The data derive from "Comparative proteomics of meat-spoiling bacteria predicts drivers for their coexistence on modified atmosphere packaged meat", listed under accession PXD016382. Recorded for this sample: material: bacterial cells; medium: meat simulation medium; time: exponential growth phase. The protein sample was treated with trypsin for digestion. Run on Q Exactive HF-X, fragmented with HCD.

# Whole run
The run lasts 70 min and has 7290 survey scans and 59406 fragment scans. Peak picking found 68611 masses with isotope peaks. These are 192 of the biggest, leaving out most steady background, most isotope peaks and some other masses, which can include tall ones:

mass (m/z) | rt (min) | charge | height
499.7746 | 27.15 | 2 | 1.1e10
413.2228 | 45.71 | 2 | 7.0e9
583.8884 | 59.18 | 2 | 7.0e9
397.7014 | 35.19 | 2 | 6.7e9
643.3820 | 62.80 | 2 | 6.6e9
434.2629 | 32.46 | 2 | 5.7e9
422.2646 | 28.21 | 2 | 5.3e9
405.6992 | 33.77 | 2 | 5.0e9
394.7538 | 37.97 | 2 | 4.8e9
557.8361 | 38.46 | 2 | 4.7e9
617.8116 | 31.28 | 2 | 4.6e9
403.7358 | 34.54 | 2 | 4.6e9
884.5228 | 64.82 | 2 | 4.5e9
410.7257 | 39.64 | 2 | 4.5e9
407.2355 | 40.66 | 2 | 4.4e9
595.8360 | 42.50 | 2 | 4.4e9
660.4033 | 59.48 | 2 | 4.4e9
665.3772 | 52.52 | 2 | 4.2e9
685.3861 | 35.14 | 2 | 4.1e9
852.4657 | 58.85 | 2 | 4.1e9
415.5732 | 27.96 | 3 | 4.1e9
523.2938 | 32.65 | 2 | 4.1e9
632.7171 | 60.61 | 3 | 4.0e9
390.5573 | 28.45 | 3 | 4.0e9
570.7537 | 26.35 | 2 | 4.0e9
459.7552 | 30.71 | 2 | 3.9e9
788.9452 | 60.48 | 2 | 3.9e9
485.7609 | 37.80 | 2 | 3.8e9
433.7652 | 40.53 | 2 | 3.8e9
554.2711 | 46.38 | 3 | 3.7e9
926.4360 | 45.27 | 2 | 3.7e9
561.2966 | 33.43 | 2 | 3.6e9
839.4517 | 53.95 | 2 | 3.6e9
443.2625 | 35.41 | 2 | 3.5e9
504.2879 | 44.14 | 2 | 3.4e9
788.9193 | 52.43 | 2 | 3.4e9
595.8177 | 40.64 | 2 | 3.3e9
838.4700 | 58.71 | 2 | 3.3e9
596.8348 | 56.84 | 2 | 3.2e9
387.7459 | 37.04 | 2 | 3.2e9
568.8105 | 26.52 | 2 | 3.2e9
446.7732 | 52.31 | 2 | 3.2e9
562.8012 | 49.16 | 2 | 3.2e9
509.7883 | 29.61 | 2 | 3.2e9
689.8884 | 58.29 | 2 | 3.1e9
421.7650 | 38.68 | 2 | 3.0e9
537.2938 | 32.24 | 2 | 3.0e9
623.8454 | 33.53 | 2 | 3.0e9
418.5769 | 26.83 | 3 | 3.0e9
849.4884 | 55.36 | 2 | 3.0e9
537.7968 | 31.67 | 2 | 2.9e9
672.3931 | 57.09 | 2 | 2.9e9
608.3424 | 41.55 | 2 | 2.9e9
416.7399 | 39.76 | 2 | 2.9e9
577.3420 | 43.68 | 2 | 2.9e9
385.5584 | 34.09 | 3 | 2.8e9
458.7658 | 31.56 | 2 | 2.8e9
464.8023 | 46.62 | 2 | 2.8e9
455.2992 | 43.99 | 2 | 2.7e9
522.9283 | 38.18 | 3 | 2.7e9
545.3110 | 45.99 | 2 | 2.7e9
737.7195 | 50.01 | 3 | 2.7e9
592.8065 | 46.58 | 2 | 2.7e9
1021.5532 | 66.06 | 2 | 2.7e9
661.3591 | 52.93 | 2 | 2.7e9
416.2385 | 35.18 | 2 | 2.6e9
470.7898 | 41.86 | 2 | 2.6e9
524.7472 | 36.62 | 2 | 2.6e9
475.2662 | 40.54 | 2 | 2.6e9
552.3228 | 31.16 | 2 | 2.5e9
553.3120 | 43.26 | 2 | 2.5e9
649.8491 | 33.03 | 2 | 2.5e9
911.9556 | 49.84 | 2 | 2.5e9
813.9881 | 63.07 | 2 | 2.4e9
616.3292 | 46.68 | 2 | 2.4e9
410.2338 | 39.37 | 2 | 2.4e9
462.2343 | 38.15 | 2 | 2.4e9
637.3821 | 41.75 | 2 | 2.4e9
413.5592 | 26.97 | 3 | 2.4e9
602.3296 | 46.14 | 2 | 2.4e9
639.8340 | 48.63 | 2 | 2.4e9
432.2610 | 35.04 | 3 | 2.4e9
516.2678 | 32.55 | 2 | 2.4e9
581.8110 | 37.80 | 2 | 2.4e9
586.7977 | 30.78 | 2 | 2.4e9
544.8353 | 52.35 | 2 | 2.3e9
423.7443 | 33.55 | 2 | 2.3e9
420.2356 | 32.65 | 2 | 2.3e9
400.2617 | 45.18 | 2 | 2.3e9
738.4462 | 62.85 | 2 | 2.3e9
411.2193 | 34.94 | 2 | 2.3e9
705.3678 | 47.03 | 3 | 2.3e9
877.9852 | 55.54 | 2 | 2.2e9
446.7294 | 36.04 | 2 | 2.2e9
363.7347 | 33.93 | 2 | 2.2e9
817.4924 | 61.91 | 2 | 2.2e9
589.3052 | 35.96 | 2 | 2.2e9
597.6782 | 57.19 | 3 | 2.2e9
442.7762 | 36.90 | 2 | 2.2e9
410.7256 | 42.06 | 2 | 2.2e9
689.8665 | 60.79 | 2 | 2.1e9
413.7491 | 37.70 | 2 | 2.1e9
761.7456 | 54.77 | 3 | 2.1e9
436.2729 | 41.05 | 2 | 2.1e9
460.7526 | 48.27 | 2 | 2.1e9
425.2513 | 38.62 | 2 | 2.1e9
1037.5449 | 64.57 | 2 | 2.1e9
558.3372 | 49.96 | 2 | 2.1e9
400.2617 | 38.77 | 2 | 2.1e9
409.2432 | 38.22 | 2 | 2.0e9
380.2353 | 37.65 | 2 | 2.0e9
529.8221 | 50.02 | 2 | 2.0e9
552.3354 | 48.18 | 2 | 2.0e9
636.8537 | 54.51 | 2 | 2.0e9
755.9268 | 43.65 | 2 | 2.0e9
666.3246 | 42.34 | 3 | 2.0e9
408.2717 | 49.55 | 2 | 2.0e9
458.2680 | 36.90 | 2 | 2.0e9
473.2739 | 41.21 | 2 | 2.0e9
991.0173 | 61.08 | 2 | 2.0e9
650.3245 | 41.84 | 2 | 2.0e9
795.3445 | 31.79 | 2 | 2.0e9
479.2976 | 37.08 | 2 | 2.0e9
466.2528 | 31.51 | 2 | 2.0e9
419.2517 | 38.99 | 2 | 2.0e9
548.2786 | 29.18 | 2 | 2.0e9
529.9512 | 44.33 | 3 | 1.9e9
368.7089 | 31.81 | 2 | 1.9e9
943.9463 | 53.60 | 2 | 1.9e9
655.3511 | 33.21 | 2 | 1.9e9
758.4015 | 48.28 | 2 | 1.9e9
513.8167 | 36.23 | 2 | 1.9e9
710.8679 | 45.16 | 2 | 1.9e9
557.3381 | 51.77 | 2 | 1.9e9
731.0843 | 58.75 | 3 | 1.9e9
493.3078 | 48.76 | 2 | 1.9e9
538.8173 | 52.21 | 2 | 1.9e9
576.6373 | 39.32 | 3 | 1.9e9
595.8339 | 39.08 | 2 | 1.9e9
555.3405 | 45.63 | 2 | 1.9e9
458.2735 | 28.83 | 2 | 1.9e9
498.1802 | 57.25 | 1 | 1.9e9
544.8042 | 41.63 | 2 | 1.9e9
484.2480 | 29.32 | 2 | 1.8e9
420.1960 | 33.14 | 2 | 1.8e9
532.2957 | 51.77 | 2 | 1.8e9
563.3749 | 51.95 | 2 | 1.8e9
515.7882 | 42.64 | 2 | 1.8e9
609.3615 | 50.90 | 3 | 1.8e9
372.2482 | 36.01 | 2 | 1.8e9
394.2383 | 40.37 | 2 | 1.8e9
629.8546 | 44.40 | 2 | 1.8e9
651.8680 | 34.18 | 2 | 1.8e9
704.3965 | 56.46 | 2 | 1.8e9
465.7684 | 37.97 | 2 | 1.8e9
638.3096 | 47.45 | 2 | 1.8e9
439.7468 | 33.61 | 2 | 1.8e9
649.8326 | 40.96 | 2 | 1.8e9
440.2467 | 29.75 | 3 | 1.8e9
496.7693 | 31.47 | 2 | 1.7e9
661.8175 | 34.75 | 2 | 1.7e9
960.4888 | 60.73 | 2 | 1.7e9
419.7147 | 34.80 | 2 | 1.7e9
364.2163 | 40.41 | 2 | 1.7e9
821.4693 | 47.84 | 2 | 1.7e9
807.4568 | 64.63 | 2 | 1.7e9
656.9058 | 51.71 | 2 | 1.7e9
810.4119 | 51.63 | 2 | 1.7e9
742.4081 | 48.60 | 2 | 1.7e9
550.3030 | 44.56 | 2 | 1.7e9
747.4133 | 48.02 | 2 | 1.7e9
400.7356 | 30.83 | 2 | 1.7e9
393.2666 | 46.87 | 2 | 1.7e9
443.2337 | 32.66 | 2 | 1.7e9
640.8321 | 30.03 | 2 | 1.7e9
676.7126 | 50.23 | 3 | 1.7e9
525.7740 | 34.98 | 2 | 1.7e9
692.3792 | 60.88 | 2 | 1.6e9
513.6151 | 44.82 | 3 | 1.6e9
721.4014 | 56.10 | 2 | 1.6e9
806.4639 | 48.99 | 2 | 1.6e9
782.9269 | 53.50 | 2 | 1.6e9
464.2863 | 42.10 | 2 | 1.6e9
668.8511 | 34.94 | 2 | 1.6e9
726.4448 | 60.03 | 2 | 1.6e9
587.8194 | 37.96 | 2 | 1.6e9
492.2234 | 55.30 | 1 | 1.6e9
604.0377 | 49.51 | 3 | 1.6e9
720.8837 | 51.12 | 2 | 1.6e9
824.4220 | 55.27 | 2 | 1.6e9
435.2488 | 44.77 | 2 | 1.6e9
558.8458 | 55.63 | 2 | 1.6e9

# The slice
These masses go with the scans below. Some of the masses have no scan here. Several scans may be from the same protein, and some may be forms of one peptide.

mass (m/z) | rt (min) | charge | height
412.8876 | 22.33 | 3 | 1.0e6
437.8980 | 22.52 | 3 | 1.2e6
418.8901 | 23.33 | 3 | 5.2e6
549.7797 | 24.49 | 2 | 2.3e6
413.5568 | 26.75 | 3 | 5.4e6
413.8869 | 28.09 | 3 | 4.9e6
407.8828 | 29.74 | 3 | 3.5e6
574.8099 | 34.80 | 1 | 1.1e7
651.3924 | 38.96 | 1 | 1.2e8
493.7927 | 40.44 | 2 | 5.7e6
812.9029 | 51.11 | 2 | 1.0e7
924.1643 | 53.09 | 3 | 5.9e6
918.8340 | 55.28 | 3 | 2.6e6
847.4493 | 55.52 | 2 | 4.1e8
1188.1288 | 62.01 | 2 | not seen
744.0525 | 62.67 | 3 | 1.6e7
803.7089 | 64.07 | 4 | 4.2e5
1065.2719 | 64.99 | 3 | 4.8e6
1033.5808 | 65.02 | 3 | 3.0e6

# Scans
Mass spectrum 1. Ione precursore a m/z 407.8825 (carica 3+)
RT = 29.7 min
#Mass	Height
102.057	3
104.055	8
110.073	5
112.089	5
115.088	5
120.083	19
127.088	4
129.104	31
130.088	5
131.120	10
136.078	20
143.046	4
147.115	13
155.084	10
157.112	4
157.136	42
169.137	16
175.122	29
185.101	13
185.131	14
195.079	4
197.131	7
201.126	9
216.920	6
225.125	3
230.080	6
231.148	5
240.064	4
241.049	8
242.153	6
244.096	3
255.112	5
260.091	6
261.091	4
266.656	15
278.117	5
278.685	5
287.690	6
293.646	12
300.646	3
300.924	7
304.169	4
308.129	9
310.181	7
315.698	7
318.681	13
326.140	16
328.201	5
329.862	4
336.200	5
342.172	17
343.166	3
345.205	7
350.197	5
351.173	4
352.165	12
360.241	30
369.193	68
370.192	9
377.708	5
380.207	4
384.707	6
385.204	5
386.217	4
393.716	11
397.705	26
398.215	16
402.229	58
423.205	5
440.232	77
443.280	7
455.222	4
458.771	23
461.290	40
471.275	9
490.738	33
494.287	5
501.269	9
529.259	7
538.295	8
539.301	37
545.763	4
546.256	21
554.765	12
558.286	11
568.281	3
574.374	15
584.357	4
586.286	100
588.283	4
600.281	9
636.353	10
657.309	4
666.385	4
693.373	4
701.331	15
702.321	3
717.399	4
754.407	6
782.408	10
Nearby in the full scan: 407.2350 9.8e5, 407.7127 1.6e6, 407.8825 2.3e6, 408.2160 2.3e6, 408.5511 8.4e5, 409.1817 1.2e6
Assignment: RPGSMGPVAPN(-nh3)R
Probability: 75%
From: Large ribosomal subunit protein uL3 (rplC, A0A1D2JVA2), if the peptide is right
Ion assignments: 175.122 = y1, 369.193 = y3, 185.101 = y3^2+, 440.232 = y4, 539.301 = y5, 636.353 = y6, 318.681 = y6^2+, 693.373 = y7, 398.215 = b4, 529.259 = b5, 586.286 = b6, 293.646 = b6^2+, 342.172 = b7^2+, 782.408 = b8, 157.112 = y1-18, 255.112 = y2-17, 352.165 = y3-17, 423.205 = y4-17, 380.207 = b4-18, 568.281 = b6-18, 501.269 = a5, 558.286 = a6, 104.055 = immonium M, 112.089 = immonium R-17

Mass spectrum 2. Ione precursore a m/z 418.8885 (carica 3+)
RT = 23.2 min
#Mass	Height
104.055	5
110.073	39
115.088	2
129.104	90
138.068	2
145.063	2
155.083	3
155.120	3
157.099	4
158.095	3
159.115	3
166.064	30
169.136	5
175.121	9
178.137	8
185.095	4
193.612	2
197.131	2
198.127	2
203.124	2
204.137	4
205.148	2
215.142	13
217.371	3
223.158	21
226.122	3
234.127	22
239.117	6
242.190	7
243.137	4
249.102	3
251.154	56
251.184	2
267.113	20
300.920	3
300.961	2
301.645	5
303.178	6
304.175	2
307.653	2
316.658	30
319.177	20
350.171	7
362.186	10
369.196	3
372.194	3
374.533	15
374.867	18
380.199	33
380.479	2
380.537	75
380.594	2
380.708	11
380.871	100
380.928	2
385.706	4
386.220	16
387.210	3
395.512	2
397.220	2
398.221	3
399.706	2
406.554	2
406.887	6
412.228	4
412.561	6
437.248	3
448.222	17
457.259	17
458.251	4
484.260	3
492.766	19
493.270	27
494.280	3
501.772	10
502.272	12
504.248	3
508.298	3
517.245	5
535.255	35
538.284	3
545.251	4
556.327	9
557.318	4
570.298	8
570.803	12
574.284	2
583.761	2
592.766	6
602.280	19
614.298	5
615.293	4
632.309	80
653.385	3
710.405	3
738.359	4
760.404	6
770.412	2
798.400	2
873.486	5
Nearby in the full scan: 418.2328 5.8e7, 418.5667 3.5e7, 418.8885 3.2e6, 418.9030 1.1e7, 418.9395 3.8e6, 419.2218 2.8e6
Assignment: RPGSM(ox)GPVAPNR
Probability: 90%
From: Large ribosomal subunit protein uL3 (rplC, A0A1D2JVA2)
Ion assignments: 175.121 = y1, 386.220 = y3, 193.612 = y3^2+, 457.259 = y4, 556.327 = y5, 653.385 = y6, 710.405 = y7, 398.221 = b4, 602.280 = b6, 301.645 = b6^2+, 350.171 = b7^2+, 798.400 = b8, 399.706 = b8^2+, 158.095 = y1-17, 369.196 = y3-17, 538.284 = b6-64, 574.284 = a6, 770.412 = a8, 104.055 = immonium M
Another precursor seems to contribute: LHELKPSEGSR (3+, m/z 418.23): 251.154 = b2, 319.177 = y3, 380.199 = b3, 448.222 = y4, 535.255 = y5, 632.309 = y6, 760.404 = y7, 873.486 = y8

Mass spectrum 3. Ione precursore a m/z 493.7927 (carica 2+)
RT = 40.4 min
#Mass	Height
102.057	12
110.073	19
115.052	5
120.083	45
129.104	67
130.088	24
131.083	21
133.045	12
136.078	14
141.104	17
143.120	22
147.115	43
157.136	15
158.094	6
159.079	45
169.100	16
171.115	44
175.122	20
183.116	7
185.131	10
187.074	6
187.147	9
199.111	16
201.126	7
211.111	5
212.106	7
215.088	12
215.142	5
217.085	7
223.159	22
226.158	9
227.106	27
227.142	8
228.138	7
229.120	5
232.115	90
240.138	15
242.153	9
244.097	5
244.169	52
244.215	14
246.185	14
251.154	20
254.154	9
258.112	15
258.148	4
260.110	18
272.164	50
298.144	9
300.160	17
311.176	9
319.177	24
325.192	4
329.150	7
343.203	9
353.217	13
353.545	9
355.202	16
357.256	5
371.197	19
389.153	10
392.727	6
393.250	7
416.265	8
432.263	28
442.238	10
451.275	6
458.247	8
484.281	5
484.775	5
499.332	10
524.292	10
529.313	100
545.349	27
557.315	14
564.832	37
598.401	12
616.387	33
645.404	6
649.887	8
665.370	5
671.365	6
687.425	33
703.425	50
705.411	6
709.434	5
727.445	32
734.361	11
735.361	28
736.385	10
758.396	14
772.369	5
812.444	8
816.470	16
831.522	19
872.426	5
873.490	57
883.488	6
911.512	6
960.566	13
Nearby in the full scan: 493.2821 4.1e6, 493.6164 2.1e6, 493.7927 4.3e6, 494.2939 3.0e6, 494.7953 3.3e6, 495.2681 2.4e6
Assignment: IGEAALIGSR
Probability: 99%
From: Fatty acid-binding protein DegV (BTBSAS_20165, A0A1D2LSL7)
Ion assignments: 175.122 = y1, 319.177 = y3, 432.263 = y4, 545.349 = y5, 616.387 = y6, 687.425 = y7, 816.470 = y8, 873.490 = y9, 171.115 = b2, 300.160 = b3, 371.197 = b4, 442.238 = b5, 158.094 = y1-17, 143.120 = a2, 272.164 = a3, 343.203 = a4, 240.138 = int. IGS-18, 258.112 = int. GEA, 258.148 = int. IGS, 329.150 = int. GEAA, 102.057 = immonium E

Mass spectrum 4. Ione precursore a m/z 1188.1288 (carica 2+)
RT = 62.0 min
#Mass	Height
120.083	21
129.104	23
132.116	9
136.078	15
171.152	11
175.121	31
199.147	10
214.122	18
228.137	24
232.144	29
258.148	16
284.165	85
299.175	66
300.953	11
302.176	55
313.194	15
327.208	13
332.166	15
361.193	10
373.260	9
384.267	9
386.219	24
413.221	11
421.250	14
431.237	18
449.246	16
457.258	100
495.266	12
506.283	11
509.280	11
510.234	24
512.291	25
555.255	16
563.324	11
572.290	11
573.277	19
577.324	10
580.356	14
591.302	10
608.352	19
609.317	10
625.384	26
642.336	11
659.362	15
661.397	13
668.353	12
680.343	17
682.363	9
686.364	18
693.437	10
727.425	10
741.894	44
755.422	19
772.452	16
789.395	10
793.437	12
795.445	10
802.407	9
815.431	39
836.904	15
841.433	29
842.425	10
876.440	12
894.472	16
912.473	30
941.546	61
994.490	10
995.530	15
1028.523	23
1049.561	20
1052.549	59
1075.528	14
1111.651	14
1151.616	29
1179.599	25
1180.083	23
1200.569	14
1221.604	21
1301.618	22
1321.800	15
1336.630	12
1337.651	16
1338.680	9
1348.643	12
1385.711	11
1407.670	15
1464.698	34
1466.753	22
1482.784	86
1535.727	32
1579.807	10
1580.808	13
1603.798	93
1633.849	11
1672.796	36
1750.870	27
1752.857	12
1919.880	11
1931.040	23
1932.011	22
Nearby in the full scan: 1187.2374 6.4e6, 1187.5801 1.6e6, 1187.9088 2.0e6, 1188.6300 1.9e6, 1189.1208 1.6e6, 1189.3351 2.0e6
Assignment: LNAINVFPVADGDTGSNLASLMR
Probability: 90%
From: Fatty acid-binding protein DegV (BTBSAS_20165, A0A1D2LSL7)
Ion assignments: 175.121 = y1, 506.283 = y4, 577.324 = y5, 1049.561 = y10, 1221.604 = y12, 1336.630 = y13, 1407.670 = y14, 1603.798 = y16, 802.407 = y16^2+, 1750.870 = y17, 228.137 = b2, 299.175 = b3, 772.452 = b7, 509.280 = b5-17, 608.352 = b6-17, 755.422 = b7-17, 1466.753 = b15-18, 1179.599 = parent-17^2+, 327.208 = int. INV, 332.166 = int. SLM, 361.193 = int. NVF, 413.221 = int. NAIN, 120.083 = immonium F

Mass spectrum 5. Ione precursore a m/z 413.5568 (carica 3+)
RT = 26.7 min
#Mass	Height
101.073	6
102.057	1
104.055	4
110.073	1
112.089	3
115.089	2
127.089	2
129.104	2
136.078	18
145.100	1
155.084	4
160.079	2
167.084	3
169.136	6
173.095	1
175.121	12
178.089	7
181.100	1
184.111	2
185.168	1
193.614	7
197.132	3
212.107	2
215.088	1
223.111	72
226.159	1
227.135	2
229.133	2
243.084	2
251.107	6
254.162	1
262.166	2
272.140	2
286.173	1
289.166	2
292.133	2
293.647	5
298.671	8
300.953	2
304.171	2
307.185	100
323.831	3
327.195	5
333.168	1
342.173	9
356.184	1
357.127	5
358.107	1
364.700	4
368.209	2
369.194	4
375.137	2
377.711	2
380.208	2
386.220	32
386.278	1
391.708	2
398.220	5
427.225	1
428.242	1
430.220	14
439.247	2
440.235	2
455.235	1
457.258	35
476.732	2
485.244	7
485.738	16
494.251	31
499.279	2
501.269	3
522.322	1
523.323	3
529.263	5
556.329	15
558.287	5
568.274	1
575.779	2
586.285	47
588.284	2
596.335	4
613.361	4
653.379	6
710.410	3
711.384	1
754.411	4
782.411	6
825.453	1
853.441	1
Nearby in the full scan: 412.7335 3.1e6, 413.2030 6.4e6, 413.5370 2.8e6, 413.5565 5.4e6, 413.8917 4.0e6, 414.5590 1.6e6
Against scan 2, the neutral mass is about 16.00 Da lighter. Recurring here: scan 2's b4, y1, y3, y3^2+, y4, y5, y6 and y7. Moved by the same mass, divided by the ion's charge: scan 2's b6 to 586.285, b6^2+ to 293.647, b7^2+ to 342.173, b8 to 782.411, b8^2+ to 391.708.
Assignment: RPGSMGPVAPNR
Probability: 99%
From: Large ribosomal subunit protein uL3 (rplC, A0A1D2JVA2)
Ion assignments: 175.121 = y1, 289.166 = y2, 386.220 = y3, 193.614 = y3^2+, 457.258 = y4, 229.133 = y4^2+, 556.329 = y5, 653.379 = y6, 327.195 = y6^2+, 710.410 = y7, 254.162 = b2, 398.220 = b4, 529.263 = b5, 586.285 = b6, 293.647 = b6^2+, 342.173 = b7^2+, 782.411 = b8, 391.708 = b8^2+, 853.441 = b9, 427.225 = b9^2+, 272.140 = y2-17, 368.209 = y3-18, 369.194 = y3-17, 439.247 = y4-18, 440.235 = y4-17, 380.208 = b4-18, 568.274 = b6-18, 333.168 = b7-18^2+, 501.269 = a5, 558.287 = a6, 754.411 = a8, 825.453 = a9, 104.055 = immonium M, 112.089 = immonium R-17

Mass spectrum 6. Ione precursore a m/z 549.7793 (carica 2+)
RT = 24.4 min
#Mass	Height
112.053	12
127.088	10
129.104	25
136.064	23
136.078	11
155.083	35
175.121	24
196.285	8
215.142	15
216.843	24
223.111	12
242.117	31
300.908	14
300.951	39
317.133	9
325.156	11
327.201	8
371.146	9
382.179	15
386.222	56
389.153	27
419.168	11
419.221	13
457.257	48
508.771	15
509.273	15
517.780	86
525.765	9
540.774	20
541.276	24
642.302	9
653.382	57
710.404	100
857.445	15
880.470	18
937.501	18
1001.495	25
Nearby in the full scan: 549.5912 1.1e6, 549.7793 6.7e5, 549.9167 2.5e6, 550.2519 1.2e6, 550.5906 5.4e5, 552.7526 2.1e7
Against scan 2, this peptide measures about 156.10 Da lighter. The peaks in common include that scan's y1, y3, y4, y6 and y7. Shifted by that mass: scan 2's b4 to 242.117 (b3 here), b8 to 642.302 (b7 here).
Assignment: PGSM(ox)GPVAPNR
Probability: 99%
From: Large ribosomal subunit protein uL3 (rplC, A0A1D2JVA2)
Ion assignments: 175.121 = y1, 386.222 = y3, 457.257 = y4, 653.382 = y6, 710.404 = y7, 857.445 = y8, 1001.495 = y10, 155.083 = b2, 242.117 = b3, 389.153 = b4, 642.302 = b7, 880.470 = y9-64, 937.501 = y10-64, 325.156 = b4-64, 371.146 = b4-18, 382.179 = b5-64, 127.088 = a2, 517.780 = parent-64^2+, 540.774 = parent-18^2+, 541.276 = parent-18^2+ 13C

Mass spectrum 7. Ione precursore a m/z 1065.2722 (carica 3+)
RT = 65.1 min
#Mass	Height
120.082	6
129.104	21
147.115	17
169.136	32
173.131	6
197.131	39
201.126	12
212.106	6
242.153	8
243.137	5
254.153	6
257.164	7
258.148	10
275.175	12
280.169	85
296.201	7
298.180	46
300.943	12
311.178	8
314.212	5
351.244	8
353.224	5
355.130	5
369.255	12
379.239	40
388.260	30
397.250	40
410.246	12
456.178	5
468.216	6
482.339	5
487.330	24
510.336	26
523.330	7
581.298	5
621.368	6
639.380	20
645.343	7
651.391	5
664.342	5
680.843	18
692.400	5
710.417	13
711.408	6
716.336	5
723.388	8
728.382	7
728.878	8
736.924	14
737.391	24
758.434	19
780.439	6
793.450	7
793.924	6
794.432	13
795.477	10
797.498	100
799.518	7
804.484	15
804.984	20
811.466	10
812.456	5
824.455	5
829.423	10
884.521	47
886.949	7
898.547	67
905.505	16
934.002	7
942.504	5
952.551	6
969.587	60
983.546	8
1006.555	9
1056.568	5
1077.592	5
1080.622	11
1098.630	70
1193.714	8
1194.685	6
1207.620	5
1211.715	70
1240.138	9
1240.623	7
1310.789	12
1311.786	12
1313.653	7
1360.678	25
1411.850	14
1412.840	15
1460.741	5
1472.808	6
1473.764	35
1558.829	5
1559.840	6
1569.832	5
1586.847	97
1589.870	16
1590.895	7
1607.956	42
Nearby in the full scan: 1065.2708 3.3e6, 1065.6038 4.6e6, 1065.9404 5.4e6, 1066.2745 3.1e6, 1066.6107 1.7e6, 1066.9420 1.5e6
Assignment: KVGMTQIFTAN(-nh3)GELIPVTVIEATPNVVLQK
Probability: 70%
From: Large ribosomal subunit protein uL3 (rplC, A0A1D2JVA2), if the peptide is right
Ion assignments: 147.115 = y1, 275.175 = y2, 388.260 = y3, 487.330 = y4, 797.498 = y7, 898.547 = y8, 969.587 = y9, 1098.630 = y10, 1211.715 = y11, 1310.789 = y12, 1607.956 = y15, 804.484 = y15^2+, 645.343 = b6, 758.434 = b7, 905.505 = b8, 1006.555 = b9, 1077.592 = b10, 1360.678 = b13, 680.843 = b13^2+, 1473.764 = b14, 737.391 = b14^2+, 1586.847 = b15, 793.924 = b15^2+, 942.504 = b18^2+, 129.104 = y1-18, 257.164 = y2-18, 258.148 = y2-17, 952.551 = y9-17, 1080.622 = y10-18, 1193.714 = y11-18, 1194.685 = y11-17, 795.477 = y15-18^2+, 728.382 = b14-18^2+, 1569.832 = b15-17, 934.002 = b18-17^2+, 169.136 = int. PV-28, 173.131 = int. VT-28, 197.131 = int. PV, 201.126 = int. VT, 212.106 = int. PN, 242.153 = int. QI, 243.137 = int. EL, 280.169 = int. PVT-18, 296.201 = int. TVI-18, 298.180 = int. PVT, 311.178 = int. PNV, 314.212 = int. TVI, 355.130 = int. AN(-nh3)GE, 397.250 = int. PVTV, 410.246 = int. PNVV, 510.336 = int. PVTVI, 523.330 = int. PNVVL, 639.380 = int. PVTVIE, 651.391 = int. PNVVLQ, 120.082 = immonium F, 728.878 = b14-18^2+ 13C, 804.984 = y15^2+ 13C, 1311.786 = y12 13C

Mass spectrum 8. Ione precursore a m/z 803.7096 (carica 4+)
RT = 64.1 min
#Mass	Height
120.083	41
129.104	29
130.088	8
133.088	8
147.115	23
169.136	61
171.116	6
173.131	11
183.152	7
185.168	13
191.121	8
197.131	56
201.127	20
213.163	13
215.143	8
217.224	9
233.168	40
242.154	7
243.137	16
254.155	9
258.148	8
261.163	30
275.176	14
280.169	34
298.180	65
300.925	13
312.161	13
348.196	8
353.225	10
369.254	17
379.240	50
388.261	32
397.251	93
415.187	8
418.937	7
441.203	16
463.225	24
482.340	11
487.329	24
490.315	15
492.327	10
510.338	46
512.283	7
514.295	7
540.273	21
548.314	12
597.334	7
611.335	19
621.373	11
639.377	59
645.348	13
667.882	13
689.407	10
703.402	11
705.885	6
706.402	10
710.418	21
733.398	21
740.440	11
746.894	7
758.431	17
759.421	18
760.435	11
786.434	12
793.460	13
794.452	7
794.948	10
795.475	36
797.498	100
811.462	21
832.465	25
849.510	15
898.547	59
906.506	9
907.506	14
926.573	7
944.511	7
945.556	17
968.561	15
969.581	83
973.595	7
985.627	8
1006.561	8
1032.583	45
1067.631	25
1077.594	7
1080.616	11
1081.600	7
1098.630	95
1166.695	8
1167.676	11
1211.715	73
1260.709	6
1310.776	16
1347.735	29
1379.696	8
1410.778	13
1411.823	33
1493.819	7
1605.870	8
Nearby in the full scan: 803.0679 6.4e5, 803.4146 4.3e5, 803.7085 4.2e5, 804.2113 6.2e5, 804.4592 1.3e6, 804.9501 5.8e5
Assignment: KVGMTQIFTAN(deam)GELIPVTVIEATPNVVLQK
Probability: 75%
Could also be: KVGMTQIFTANGELIPVTVIEATPNVVLQK selected as M+1, probability 15%
A deamidated peptide is hard to tell from a heavier isotope of the unmodified one.
From: Large ribosomal subunit protein uL3 (rplC, A0A1D2JVA2)
Ion assignments (first sequence): 147.115 = y1, 275.176 = y2, 388.261 = y3, 487.329 = y4, 797.498 = y7, 898.547 = y8, 969.581 = y9, 1098.630 = y10, 1211.715 = y11, 1310.776 = y12, 1411.823 = y13, 645.348 = b6, 758.431 = b7, 1006.561 = b9, 1077.594 = b10, 129.104 = y1-18, 130.088 = y1-17, 258.148 = y2-17, 1080.616 = y10-18, 1081.600 = y10-17, 795.475 = y15-18^2+, 280.169 = int. PVT-18, 298.180 = int. PVT, 397.251 = int. PVTV, 415.187 = int. N(deam)GEL, 510.338 = int. PVTVI, 639.377 = int. PVTVIE, 120.083 = immonium F

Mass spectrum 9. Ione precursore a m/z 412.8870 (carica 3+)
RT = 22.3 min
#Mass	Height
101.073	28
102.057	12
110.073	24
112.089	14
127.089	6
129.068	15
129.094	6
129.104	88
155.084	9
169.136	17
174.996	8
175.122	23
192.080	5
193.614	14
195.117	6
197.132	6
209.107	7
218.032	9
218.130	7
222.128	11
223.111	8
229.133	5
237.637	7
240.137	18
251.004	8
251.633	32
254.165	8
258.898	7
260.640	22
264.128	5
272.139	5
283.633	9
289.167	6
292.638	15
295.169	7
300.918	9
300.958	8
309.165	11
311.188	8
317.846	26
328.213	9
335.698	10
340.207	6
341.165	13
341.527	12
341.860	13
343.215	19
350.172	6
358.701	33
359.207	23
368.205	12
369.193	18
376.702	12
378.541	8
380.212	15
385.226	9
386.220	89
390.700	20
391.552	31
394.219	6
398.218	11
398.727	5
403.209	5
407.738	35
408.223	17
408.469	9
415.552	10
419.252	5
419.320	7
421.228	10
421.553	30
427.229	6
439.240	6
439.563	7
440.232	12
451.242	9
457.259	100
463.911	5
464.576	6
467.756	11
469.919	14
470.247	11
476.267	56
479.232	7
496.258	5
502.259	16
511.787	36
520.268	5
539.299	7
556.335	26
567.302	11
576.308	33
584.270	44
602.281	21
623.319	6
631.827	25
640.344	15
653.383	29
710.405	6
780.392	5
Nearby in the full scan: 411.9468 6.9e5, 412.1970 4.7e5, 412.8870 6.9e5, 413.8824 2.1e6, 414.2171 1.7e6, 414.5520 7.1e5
Compared with scan 2, this peptide measures about 18.00 Da lighter. Recurring here: scan 2's y1, y3, y3^2+, y4, y6 and y7. Moved by the same mass, divided by the ion's charge: scan 2's b4 to 380.212, b6 to 584.270, b6^2+ to 292.638, b7^2+ to 341.165, b8 to 780.392.
Assignment: RPGS(-h2o)M(ox)GPVAPNR
Probability: 90%
From: Large ribosomal subunit protein uL3 (rplC, A0A1D2JVA2)
Ion assignments: 175.122 = y1, 289.167 = y2, 386.220 = y3, 193.614 = y3^2+, 457.259 = y4, 229.133 = y4^2+, 653.383 = y6, 710.405 = y7, 254.165 = b2, 311.188 = b3, 380.212 = b4, 264.128 = b5^2+, 584.270 = b6, 292.638 = b6^2+, 341.165 = b7^2+, 780.392 = b8, 390.700 = b8^2+, 272.139 = y2-17, 369.193 = y3-17, 440.232 = y4-17, 539.299 = y5-17, 520.268 = b6-64, 283.633 = b6-18^2+, 391.552 = parent-64^3+, 112.089 = immonium R-17

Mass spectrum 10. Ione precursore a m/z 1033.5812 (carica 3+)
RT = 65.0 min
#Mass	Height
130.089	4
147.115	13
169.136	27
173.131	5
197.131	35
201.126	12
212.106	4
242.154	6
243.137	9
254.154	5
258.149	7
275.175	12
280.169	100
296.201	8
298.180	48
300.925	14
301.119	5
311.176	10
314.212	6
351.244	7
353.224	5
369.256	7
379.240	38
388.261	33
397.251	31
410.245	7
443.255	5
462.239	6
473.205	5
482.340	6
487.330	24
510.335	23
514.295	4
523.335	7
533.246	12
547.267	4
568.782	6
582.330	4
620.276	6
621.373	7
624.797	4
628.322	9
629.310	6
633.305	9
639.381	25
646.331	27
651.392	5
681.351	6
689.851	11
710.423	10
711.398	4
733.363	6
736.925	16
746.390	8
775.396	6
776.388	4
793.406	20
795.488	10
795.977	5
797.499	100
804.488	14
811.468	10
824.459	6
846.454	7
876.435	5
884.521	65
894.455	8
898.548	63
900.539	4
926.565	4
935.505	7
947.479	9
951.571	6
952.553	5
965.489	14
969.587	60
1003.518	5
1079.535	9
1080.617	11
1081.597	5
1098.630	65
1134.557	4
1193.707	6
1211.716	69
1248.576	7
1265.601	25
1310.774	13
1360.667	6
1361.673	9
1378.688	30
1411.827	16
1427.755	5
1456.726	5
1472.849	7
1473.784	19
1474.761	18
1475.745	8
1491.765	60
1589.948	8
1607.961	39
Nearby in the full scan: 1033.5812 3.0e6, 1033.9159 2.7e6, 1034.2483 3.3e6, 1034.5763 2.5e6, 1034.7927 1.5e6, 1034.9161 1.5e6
Assignment: VGM(ox)TQIFTANGELIPVTVIEATPNVVLQK
Probability: 99%
From: Large ribosomal subunit protein uL3 (rplC, A0A1D2JVA2)
Ion assignments: 147.115 = y1, 275.175 = y2, 388.261 = y3, 487.330 = y4, 797.499 = y7, 898.548 = y8, 969.587 = y9, 1098.630 = y10, 1211.716 = y11, 1310.774 = y12, 1411.827 = y13, 1607.961 = y15, 804.488 = y15^2+, 533.246 = b5, 646.331 = b6, 793.406 = b7, 894.455 = b8, 965.489 = b9, 1079.535 = b10, 1265.601 = b12, 1378.688 = b13, 1491.765 = b14, 130.089 = y1-17, 258.149 = y2-17, 951.571 = y9-18, 952.553 = y9-17, 1080.617 = y10-18, 1081.597 = y10-17, 1193.707 = y11-18, 1589.948 = y15-18, 795.977 = y15-17^2+, 582.330 = b6-64, 628.322 = b6-18, 629.310 = b6-17, 775.396 = b7-18, 876.435 = b8-18, 947.479 = b9-18, 1248.576 = b12-17, 1360.667 = b13-18, 169.136 = int. PV-28, 173.131 = int. VT-28, 197.131 = int. PV, 201.126 = int. VT, 212.106 = int. PN, 242.154 = int. QI, 243.137 = int. EL, 280.169 = int. PVT-18, 296.201 = int. TVI-18, 298.180 = int. PVT, 301.119 = int. NGE, 311.176 = int. PNV, 314.212 = int. TVI, 397.251 = int. PVTV, 410.245 = int. PNVV, 443.255 = int. TVIE, 510.335 = int. PVTVI, 523.335 = int. PNVVL, 639.381 = int. PVTVIE, 651.392 = int. PNVVLQ, 1361.673 = b13-18 13C

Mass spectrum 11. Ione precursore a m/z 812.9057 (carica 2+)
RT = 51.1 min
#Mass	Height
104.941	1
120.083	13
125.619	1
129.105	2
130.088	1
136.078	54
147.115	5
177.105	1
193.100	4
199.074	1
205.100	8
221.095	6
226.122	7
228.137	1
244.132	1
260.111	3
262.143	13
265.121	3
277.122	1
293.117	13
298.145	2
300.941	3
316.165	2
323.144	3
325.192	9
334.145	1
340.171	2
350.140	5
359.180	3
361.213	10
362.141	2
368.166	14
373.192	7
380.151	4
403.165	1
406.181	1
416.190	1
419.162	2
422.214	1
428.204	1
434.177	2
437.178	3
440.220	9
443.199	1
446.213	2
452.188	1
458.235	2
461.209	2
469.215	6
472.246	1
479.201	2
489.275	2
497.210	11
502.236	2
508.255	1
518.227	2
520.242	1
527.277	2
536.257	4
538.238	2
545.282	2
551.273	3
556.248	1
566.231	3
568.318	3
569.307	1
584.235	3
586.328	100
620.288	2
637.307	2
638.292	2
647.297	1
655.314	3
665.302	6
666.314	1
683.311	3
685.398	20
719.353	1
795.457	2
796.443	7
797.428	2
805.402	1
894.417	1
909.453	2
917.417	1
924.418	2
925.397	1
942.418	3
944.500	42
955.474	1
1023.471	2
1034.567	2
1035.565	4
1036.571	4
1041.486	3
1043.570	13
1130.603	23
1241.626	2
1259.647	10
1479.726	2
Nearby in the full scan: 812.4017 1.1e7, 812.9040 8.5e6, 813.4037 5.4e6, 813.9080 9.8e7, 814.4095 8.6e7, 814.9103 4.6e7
Assignment: none found

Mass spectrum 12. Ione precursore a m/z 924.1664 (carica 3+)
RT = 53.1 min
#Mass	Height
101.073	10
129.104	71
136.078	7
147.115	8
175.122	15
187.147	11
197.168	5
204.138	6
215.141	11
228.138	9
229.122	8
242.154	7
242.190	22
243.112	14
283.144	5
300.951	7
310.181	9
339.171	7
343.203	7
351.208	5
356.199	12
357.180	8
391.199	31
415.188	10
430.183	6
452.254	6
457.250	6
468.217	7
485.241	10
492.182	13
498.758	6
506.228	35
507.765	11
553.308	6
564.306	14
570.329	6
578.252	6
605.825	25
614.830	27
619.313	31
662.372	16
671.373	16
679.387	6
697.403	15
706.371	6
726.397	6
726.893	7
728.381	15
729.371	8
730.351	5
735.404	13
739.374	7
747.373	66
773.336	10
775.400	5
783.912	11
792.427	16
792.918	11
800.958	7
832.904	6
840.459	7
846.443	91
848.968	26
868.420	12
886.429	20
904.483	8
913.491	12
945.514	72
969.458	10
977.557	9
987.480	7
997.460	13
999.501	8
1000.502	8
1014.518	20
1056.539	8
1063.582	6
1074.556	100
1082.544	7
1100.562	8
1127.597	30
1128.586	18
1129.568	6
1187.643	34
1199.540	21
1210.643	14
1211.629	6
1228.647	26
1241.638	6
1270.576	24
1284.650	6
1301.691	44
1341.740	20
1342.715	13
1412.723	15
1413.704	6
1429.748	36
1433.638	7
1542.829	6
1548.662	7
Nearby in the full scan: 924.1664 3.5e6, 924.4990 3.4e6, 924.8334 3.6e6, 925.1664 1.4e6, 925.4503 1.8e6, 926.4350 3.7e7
Assignment: KLPGQM(ox)GGTQITIQNLEVVQIDSER
Probability: 98%
From: Large ribosomal subunit protein uL3 (rplC, A0A1D2JVA2)
Ion assignments: 175.122 = y1, 391.199 = y3, 506.228 = y4, 619.313 = y5, 747.373 = y6, 846.443 = y7, 945.514 = y8, 1074.556 = y9, 1187.643 = y10, 1301.691 = y11, 1429.748 = y12, 1542.829 = y13, 242.190 = b2, 728.381 = b7, 1014.518 = b10, 507.765 = b10^2+, 1127.597 = b11, 564.306 = b11^2+, 1228.647 = b12, 614.830 = b12^2+, 1341.740 = b13, 671.373 = b13^2+, 735.404 = b14^2+, 792.427 = b15^2+, 848.968 = b16^2+, 913.491 = b17^2+, 730.351 = y6-17, 1056.539 = y9-18, 1284.650 = y11-17, 1412.723 = y12-17, 706.371 = y12-18^2+, 498.758 = b10-18^2+, 1210.643 = b12-18, 1211.629 = b12-17, 605.825 = b12-18^2+, 662.372 = b13-18^2+, 726.397 = b14-18^2+, 726.893 = b14-17^2+, 783.912 = b15-17^2+, 840.459 = b16-17^2+, 904.483 = b17-18^2+, 187.147 = int. IT-28, 215.141 = int. IT, 228.138 = int. NL, 229.122 = int. EV, 242.154 = int. QI, 243.112 = int. QN, 283.144 = int. PGQ, 339.171 = int. NLE-18, 343.203 = int. TQI, 356.199 = int. IQN, 357.180 = int. NLE, 430.183 = int. PGQM(ox), 457.250 = int. TIQN, 485.241 = int. QNLE, 101.073 = immonium Q

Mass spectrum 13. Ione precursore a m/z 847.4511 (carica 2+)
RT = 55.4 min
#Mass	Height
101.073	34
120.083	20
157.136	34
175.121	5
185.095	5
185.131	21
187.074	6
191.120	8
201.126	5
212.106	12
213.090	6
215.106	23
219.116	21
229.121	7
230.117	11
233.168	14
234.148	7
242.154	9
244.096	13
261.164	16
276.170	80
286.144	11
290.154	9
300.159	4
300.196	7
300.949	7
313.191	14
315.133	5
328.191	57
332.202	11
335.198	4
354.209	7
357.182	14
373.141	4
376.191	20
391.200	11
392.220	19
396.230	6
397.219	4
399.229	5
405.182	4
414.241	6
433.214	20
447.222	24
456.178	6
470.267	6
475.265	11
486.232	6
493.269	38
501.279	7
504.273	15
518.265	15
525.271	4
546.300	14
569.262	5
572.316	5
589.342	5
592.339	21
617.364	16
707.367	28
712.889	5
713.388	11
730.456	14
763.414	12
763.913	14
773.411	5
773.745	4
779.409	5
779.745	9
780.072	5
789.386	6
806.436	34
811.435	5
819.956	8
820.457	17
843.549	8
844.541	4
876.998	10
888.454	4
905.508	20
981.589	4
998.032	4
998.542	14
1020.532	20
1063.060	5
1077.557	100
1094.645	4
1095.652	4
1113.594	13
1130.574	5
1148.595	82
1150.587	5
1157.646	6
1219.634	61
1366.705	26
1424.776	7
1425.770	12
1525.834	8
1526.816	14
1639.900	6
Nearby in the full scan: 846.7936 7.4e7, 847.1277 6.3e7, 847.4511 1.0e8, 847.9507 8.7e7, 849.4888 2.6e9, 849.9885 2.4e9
Assignment: VDIFAAGDVVDVTGTSK
Probability: 99%
From: Large ribosomal subunit protein uL3 (rplC, A0A1D2JVA2)
Ion assignments: 234.148 = y2, 335.198 = y3, 392.220 = y4, 493.269 = y5, 592.339 = y6, 707.367 = y7, 806.436 = y8, 905.508 = y9, 1020.532 = y10, 1077.557 = y11, 1148.595 = y12, 1219.634 = y13, 1366.705 = y14, 215.106 = b2, 328.191 = b3, 475.265 = b4, 546.300 = b5, 789.386 = b8, 888.454 = b9, 1130.574 = y12-18, 300.196 = a3, 191.120 = int. FA-28, 201.126 = int. VT, 219.116 = int. FA, 229.121 = int. DI, 233.168 = int. IF-28, 244.096 = int. AGD, 261.164 = int. IF, 290.154 = int. FAA, 315.133 = int. AAGD, 332.202 = int. IFA, 376.191 = int. DIF, 120.083 = immonium F
Another precursor seems to contribute: ALQTEGGEILTGGTDNHLLLLDTR (3+, m/z 846.46): 175.121 = y1, 185.131 = b2, 276.170 = y2, 313.191 = b3, 391.200 = y3, 414.241 = b4, 730.456 = y6, 1094.645 = y9, 1113.594 = b11, 1424.776 = y13

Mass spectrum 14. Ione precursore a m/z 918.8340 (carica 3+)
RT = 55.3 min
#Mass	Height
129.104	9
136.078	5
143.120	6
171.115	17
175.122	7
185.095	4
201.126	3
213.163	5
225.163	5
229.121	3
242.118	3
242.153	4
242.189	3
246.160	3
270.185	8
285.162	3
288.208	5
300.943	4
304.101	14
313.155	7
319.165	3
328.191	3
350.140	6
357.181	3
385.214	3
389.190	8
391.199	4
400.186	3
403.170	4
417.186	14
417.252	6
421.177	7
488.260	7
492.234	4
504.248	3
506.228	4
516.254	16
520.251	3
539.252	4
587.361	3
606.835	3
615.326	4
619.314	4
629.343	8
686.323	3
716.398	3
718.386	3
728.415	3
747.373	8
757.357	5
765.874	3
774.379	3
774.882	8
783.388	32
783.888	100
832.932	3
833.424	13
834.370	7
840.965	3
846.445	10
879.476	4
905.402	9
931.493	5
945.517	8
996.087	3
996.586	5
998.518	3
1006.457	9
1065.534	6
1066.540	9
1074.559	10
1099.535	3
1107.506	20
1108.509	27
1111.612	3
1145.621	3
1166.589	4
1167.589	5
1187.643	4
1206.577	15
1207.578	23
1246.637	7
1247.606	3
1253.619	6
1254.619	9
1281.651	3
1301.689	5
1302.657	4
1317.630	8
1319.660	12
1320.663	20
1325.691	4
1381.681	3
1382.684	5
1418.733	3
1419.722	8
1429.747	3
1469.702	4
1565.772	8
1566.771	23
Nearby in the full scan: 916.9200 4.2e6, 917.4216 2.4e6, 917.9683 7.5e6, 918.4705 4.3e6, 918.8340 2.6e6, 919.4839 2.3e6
Relative to scan 12, this peptide measures about 16.00 Da lighter. The peaks in common include that scan's y5, y6, y7, y8, y9, y10, y11 and y12. Shifted by that mass, divided by the ion's charge: that scan's b10 to 998.518, b11 to 1111.612, b12^2+ to 606.835, b16^2+ to 840.965.
Assignment: KLPGQMGGTQITIQNLEVVQIDSER
Probability: 90%
From: Large ribosomal subunit protein uL3 (rplC, A0A1D2JVA2)
Ion assignments: 175.122 = y1, 391.199 = y3, 506.228 = y4, 619.314 = y5, 747.373 = y6, 846.445 = y7, 945.517 = y8, 1074.559 = y9, 1187.643 = y10, 1301.689 = y11, 1429.747 = y12, 242.189 = b2, 328.191 = b6^2+, 385.214 = b8^2+, 998.518 = b10, 1111.612 = b11, 606.835 = b12^2+, 840.965 = b16^2+, 225.163 = b2-17
Another precursor seems to contribute: GMDIVIVTTANTDEEAR (2+, m/z 917.96): 246.160 = y2, 304.101 = b3, 417.186 = b4, 504.248 = y4, 516.254 = b5, 629.343 = b6, 728.415 = b7, 834.370 = y7, 1006.457 = y9, 1107.506 = y10, 1206.577 = y11, 1319.660 = y12, 1418.733 = y13

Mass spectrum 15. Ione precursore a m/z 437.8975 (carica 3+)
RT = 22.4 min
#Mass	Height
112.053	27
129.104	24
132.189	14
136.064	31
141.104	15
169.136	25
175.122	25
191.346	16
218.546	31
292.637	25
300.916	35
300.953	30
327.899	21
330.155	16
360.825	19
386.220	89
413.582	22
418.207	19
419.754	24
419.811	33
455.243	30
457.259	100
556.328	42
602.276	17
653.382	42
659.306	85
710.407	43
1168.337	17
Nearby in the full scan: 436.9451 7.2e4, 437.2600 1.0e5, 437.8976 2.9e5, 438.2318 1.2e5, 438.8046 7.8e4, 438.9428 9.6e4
Against scan 2, the neutral mass is about 57.03 Da heavier. Recurring here: scan 2's y1, y3, y4, y5, y6 and y7. Moved by the same mass, divided by the ion's charge: that scan's b4 to 455.243, b6 to 659.306, b6^2+ to 330.155.
Assignment: (cam)-RPGSM(ox)GPVAPNR
Probability: 70%
From: Large ribosomal subunit protein uL3 (rplC, A0A1D2JVA2), if the peptide is right
Ion assignments: 175.122 = y1, 386.220 = y3, 457.259 = y4, 556.328 = y5, 653.382 = y6, 710.407 = y7, 455.243 = b4, 602.276 = b5, 659.306 = b6, 330.155 = b6^2+, 292.637 = b5-18^2+

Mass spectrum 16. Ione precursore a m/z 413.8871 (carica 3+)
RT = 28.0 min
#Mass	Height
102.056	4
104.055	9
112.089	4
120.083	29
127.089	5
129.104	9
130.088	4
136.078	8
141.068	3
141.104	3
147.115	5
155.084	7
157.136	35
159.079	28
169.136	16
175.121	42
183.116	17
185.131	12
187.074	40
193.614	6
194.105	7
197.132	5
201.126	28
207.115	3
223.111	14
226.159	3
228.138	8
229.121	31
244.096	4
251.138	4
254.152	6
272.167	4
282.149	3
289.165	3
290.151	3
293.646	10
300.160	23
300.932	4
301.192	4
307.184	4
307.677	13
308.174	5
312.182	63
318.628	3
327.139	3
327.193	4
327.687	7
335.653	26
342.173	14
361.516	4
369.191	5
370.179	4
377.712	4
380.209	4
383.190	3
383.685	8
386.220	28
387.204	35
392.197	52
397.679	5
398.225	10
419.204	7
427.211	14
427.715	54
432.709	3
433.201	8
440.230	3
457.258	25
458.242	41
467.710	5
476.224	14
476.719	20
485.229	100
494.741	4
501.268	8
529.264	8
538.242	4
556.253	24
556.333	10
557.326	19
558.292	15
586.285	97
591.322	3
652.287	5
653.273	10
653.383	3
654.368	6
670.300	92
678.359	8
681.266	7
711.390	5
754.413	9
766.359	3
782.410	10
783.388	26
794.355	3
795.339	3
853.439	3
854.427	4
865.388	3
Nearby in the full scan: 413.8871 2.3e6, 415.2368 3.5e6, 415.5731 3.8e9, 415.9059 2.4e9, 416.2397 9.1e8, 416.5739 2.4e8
Relative to scan 5, this peptide measures about 0.99 Da heavier. The peaks in common include scan 5's b4, b5, b6, b6^2+, b7^2+, b8, b9 and y1. Moved by the same mass, divided by the ion's charge: scan 5's y2 to 290.151, y3 to 387.204, y3^2+ to 194.105, y4 to 458.242, y6 to 654.368.
Assignment: RPGSMGPVAPN(deam)R
Probability: 95%
From: Large ribosomal subunit protein uL3 (rplC, A0A1D2JVA2)
Ion assignments: 175.121 = y1, 290.151 = y2, 387.204 = y3, 194.105 = y3^2+, 458.242 = y4, 654.368 = y6, 327.687 = y6^2+, 711.390 = y7, 398.225 = b4, 529.264 = b5, 586.285 = b6, 293.646 = b6^2+, 342.173 = b7^2+, 782.410 = b8, 853.439 = b9, 369.191 = y3-18, 370.179 = y3-17, 440.230 = y4-18, 485.229 = y10-17^2+, 380.209 = b4-18, 383.190 = b8-17^2+, 501.268 = a5, 558.292 = a6, 754.413 = a8, 254.152 = int. GPV, 104.055 = immonium M, 112.089 = immonium R-17

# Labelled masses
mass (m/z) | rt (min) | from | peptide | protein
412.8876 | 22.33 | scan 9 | RPGS(-h2o)M(ox)GPVAPNR | rplC
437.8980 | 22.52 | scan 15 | (cam)-RPGSM(ox)GPVAPNR (uncertain) | rplC, if the peptide is right
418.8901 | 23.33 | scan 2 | RPGSM(ox)GPVAPNR | rplC
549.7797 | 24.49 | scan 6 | PGSM(ox)GPVAPNR | rplC
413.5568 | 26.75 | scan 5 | RPGSMGPVAPNR | rplC
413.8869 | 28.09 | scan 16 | RPGSMGPVAPN(deam)R | rplC
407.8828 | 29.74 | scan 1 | RPGSMGPVAPN(-nh3)R (uncertain) | rplC, if the peptide is right
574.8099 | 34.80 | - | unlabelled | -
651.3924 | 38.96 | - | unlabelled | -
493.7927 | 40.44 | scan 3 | IGEAALIGSR | Fatty acid-binding protein DegV (A0A1D2LSL7)
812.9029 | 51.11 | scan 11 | unlabelled | -
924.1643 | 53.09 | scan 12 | KLPGQM(ox)GGTQITIQNLEVVQIDSER | rplC
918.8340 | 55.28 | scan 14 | KLPGQMGGTQITIQNLEVVQIDSER | rplC
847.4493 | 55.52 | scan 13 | VDIFAAGDVVDVTGTSK | rplC
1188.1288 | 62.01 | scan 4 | LNAINVFPVADGDTGSNLASLMR | Fatty acid-binding protein DegV (A0A1D2LSL7)
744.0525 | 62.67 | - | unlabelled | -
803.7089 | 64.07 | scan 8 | KVGMTQIFTAN(deam)GELIPVTVIEATPNVVLQK (uncertain) | rplC
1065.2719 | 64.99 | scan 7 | KVGMTQIFTAN(-nh3)GELIPVTVIEATPNVVLQK (uncertain) | rplC, if the peptide is right
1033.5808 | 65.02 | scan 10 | VGM(ox)TQIFTANGELIPVTVIEATPNVVLQK | rplC

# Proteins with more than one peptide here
- Scans 2, 5, 6, 8, 9, 10, 12, 13, 14 and 16: 6 peptides of Large ribosomal subunit protein uL3 (rplC, A0A1D2JVA2). These scans cover residues 9-38, 99-115, 142-153 and 159-183 of its 208 residues. Scans 1, 7 and 15 may belong here too.
- Scans 3 and 4: 2 peptides of Fatty acid-binding protein DegV (BTBSAS_20165, A0A1D2LSL7). These scans cover residues 30-52 and 72-81 of its 603 residues.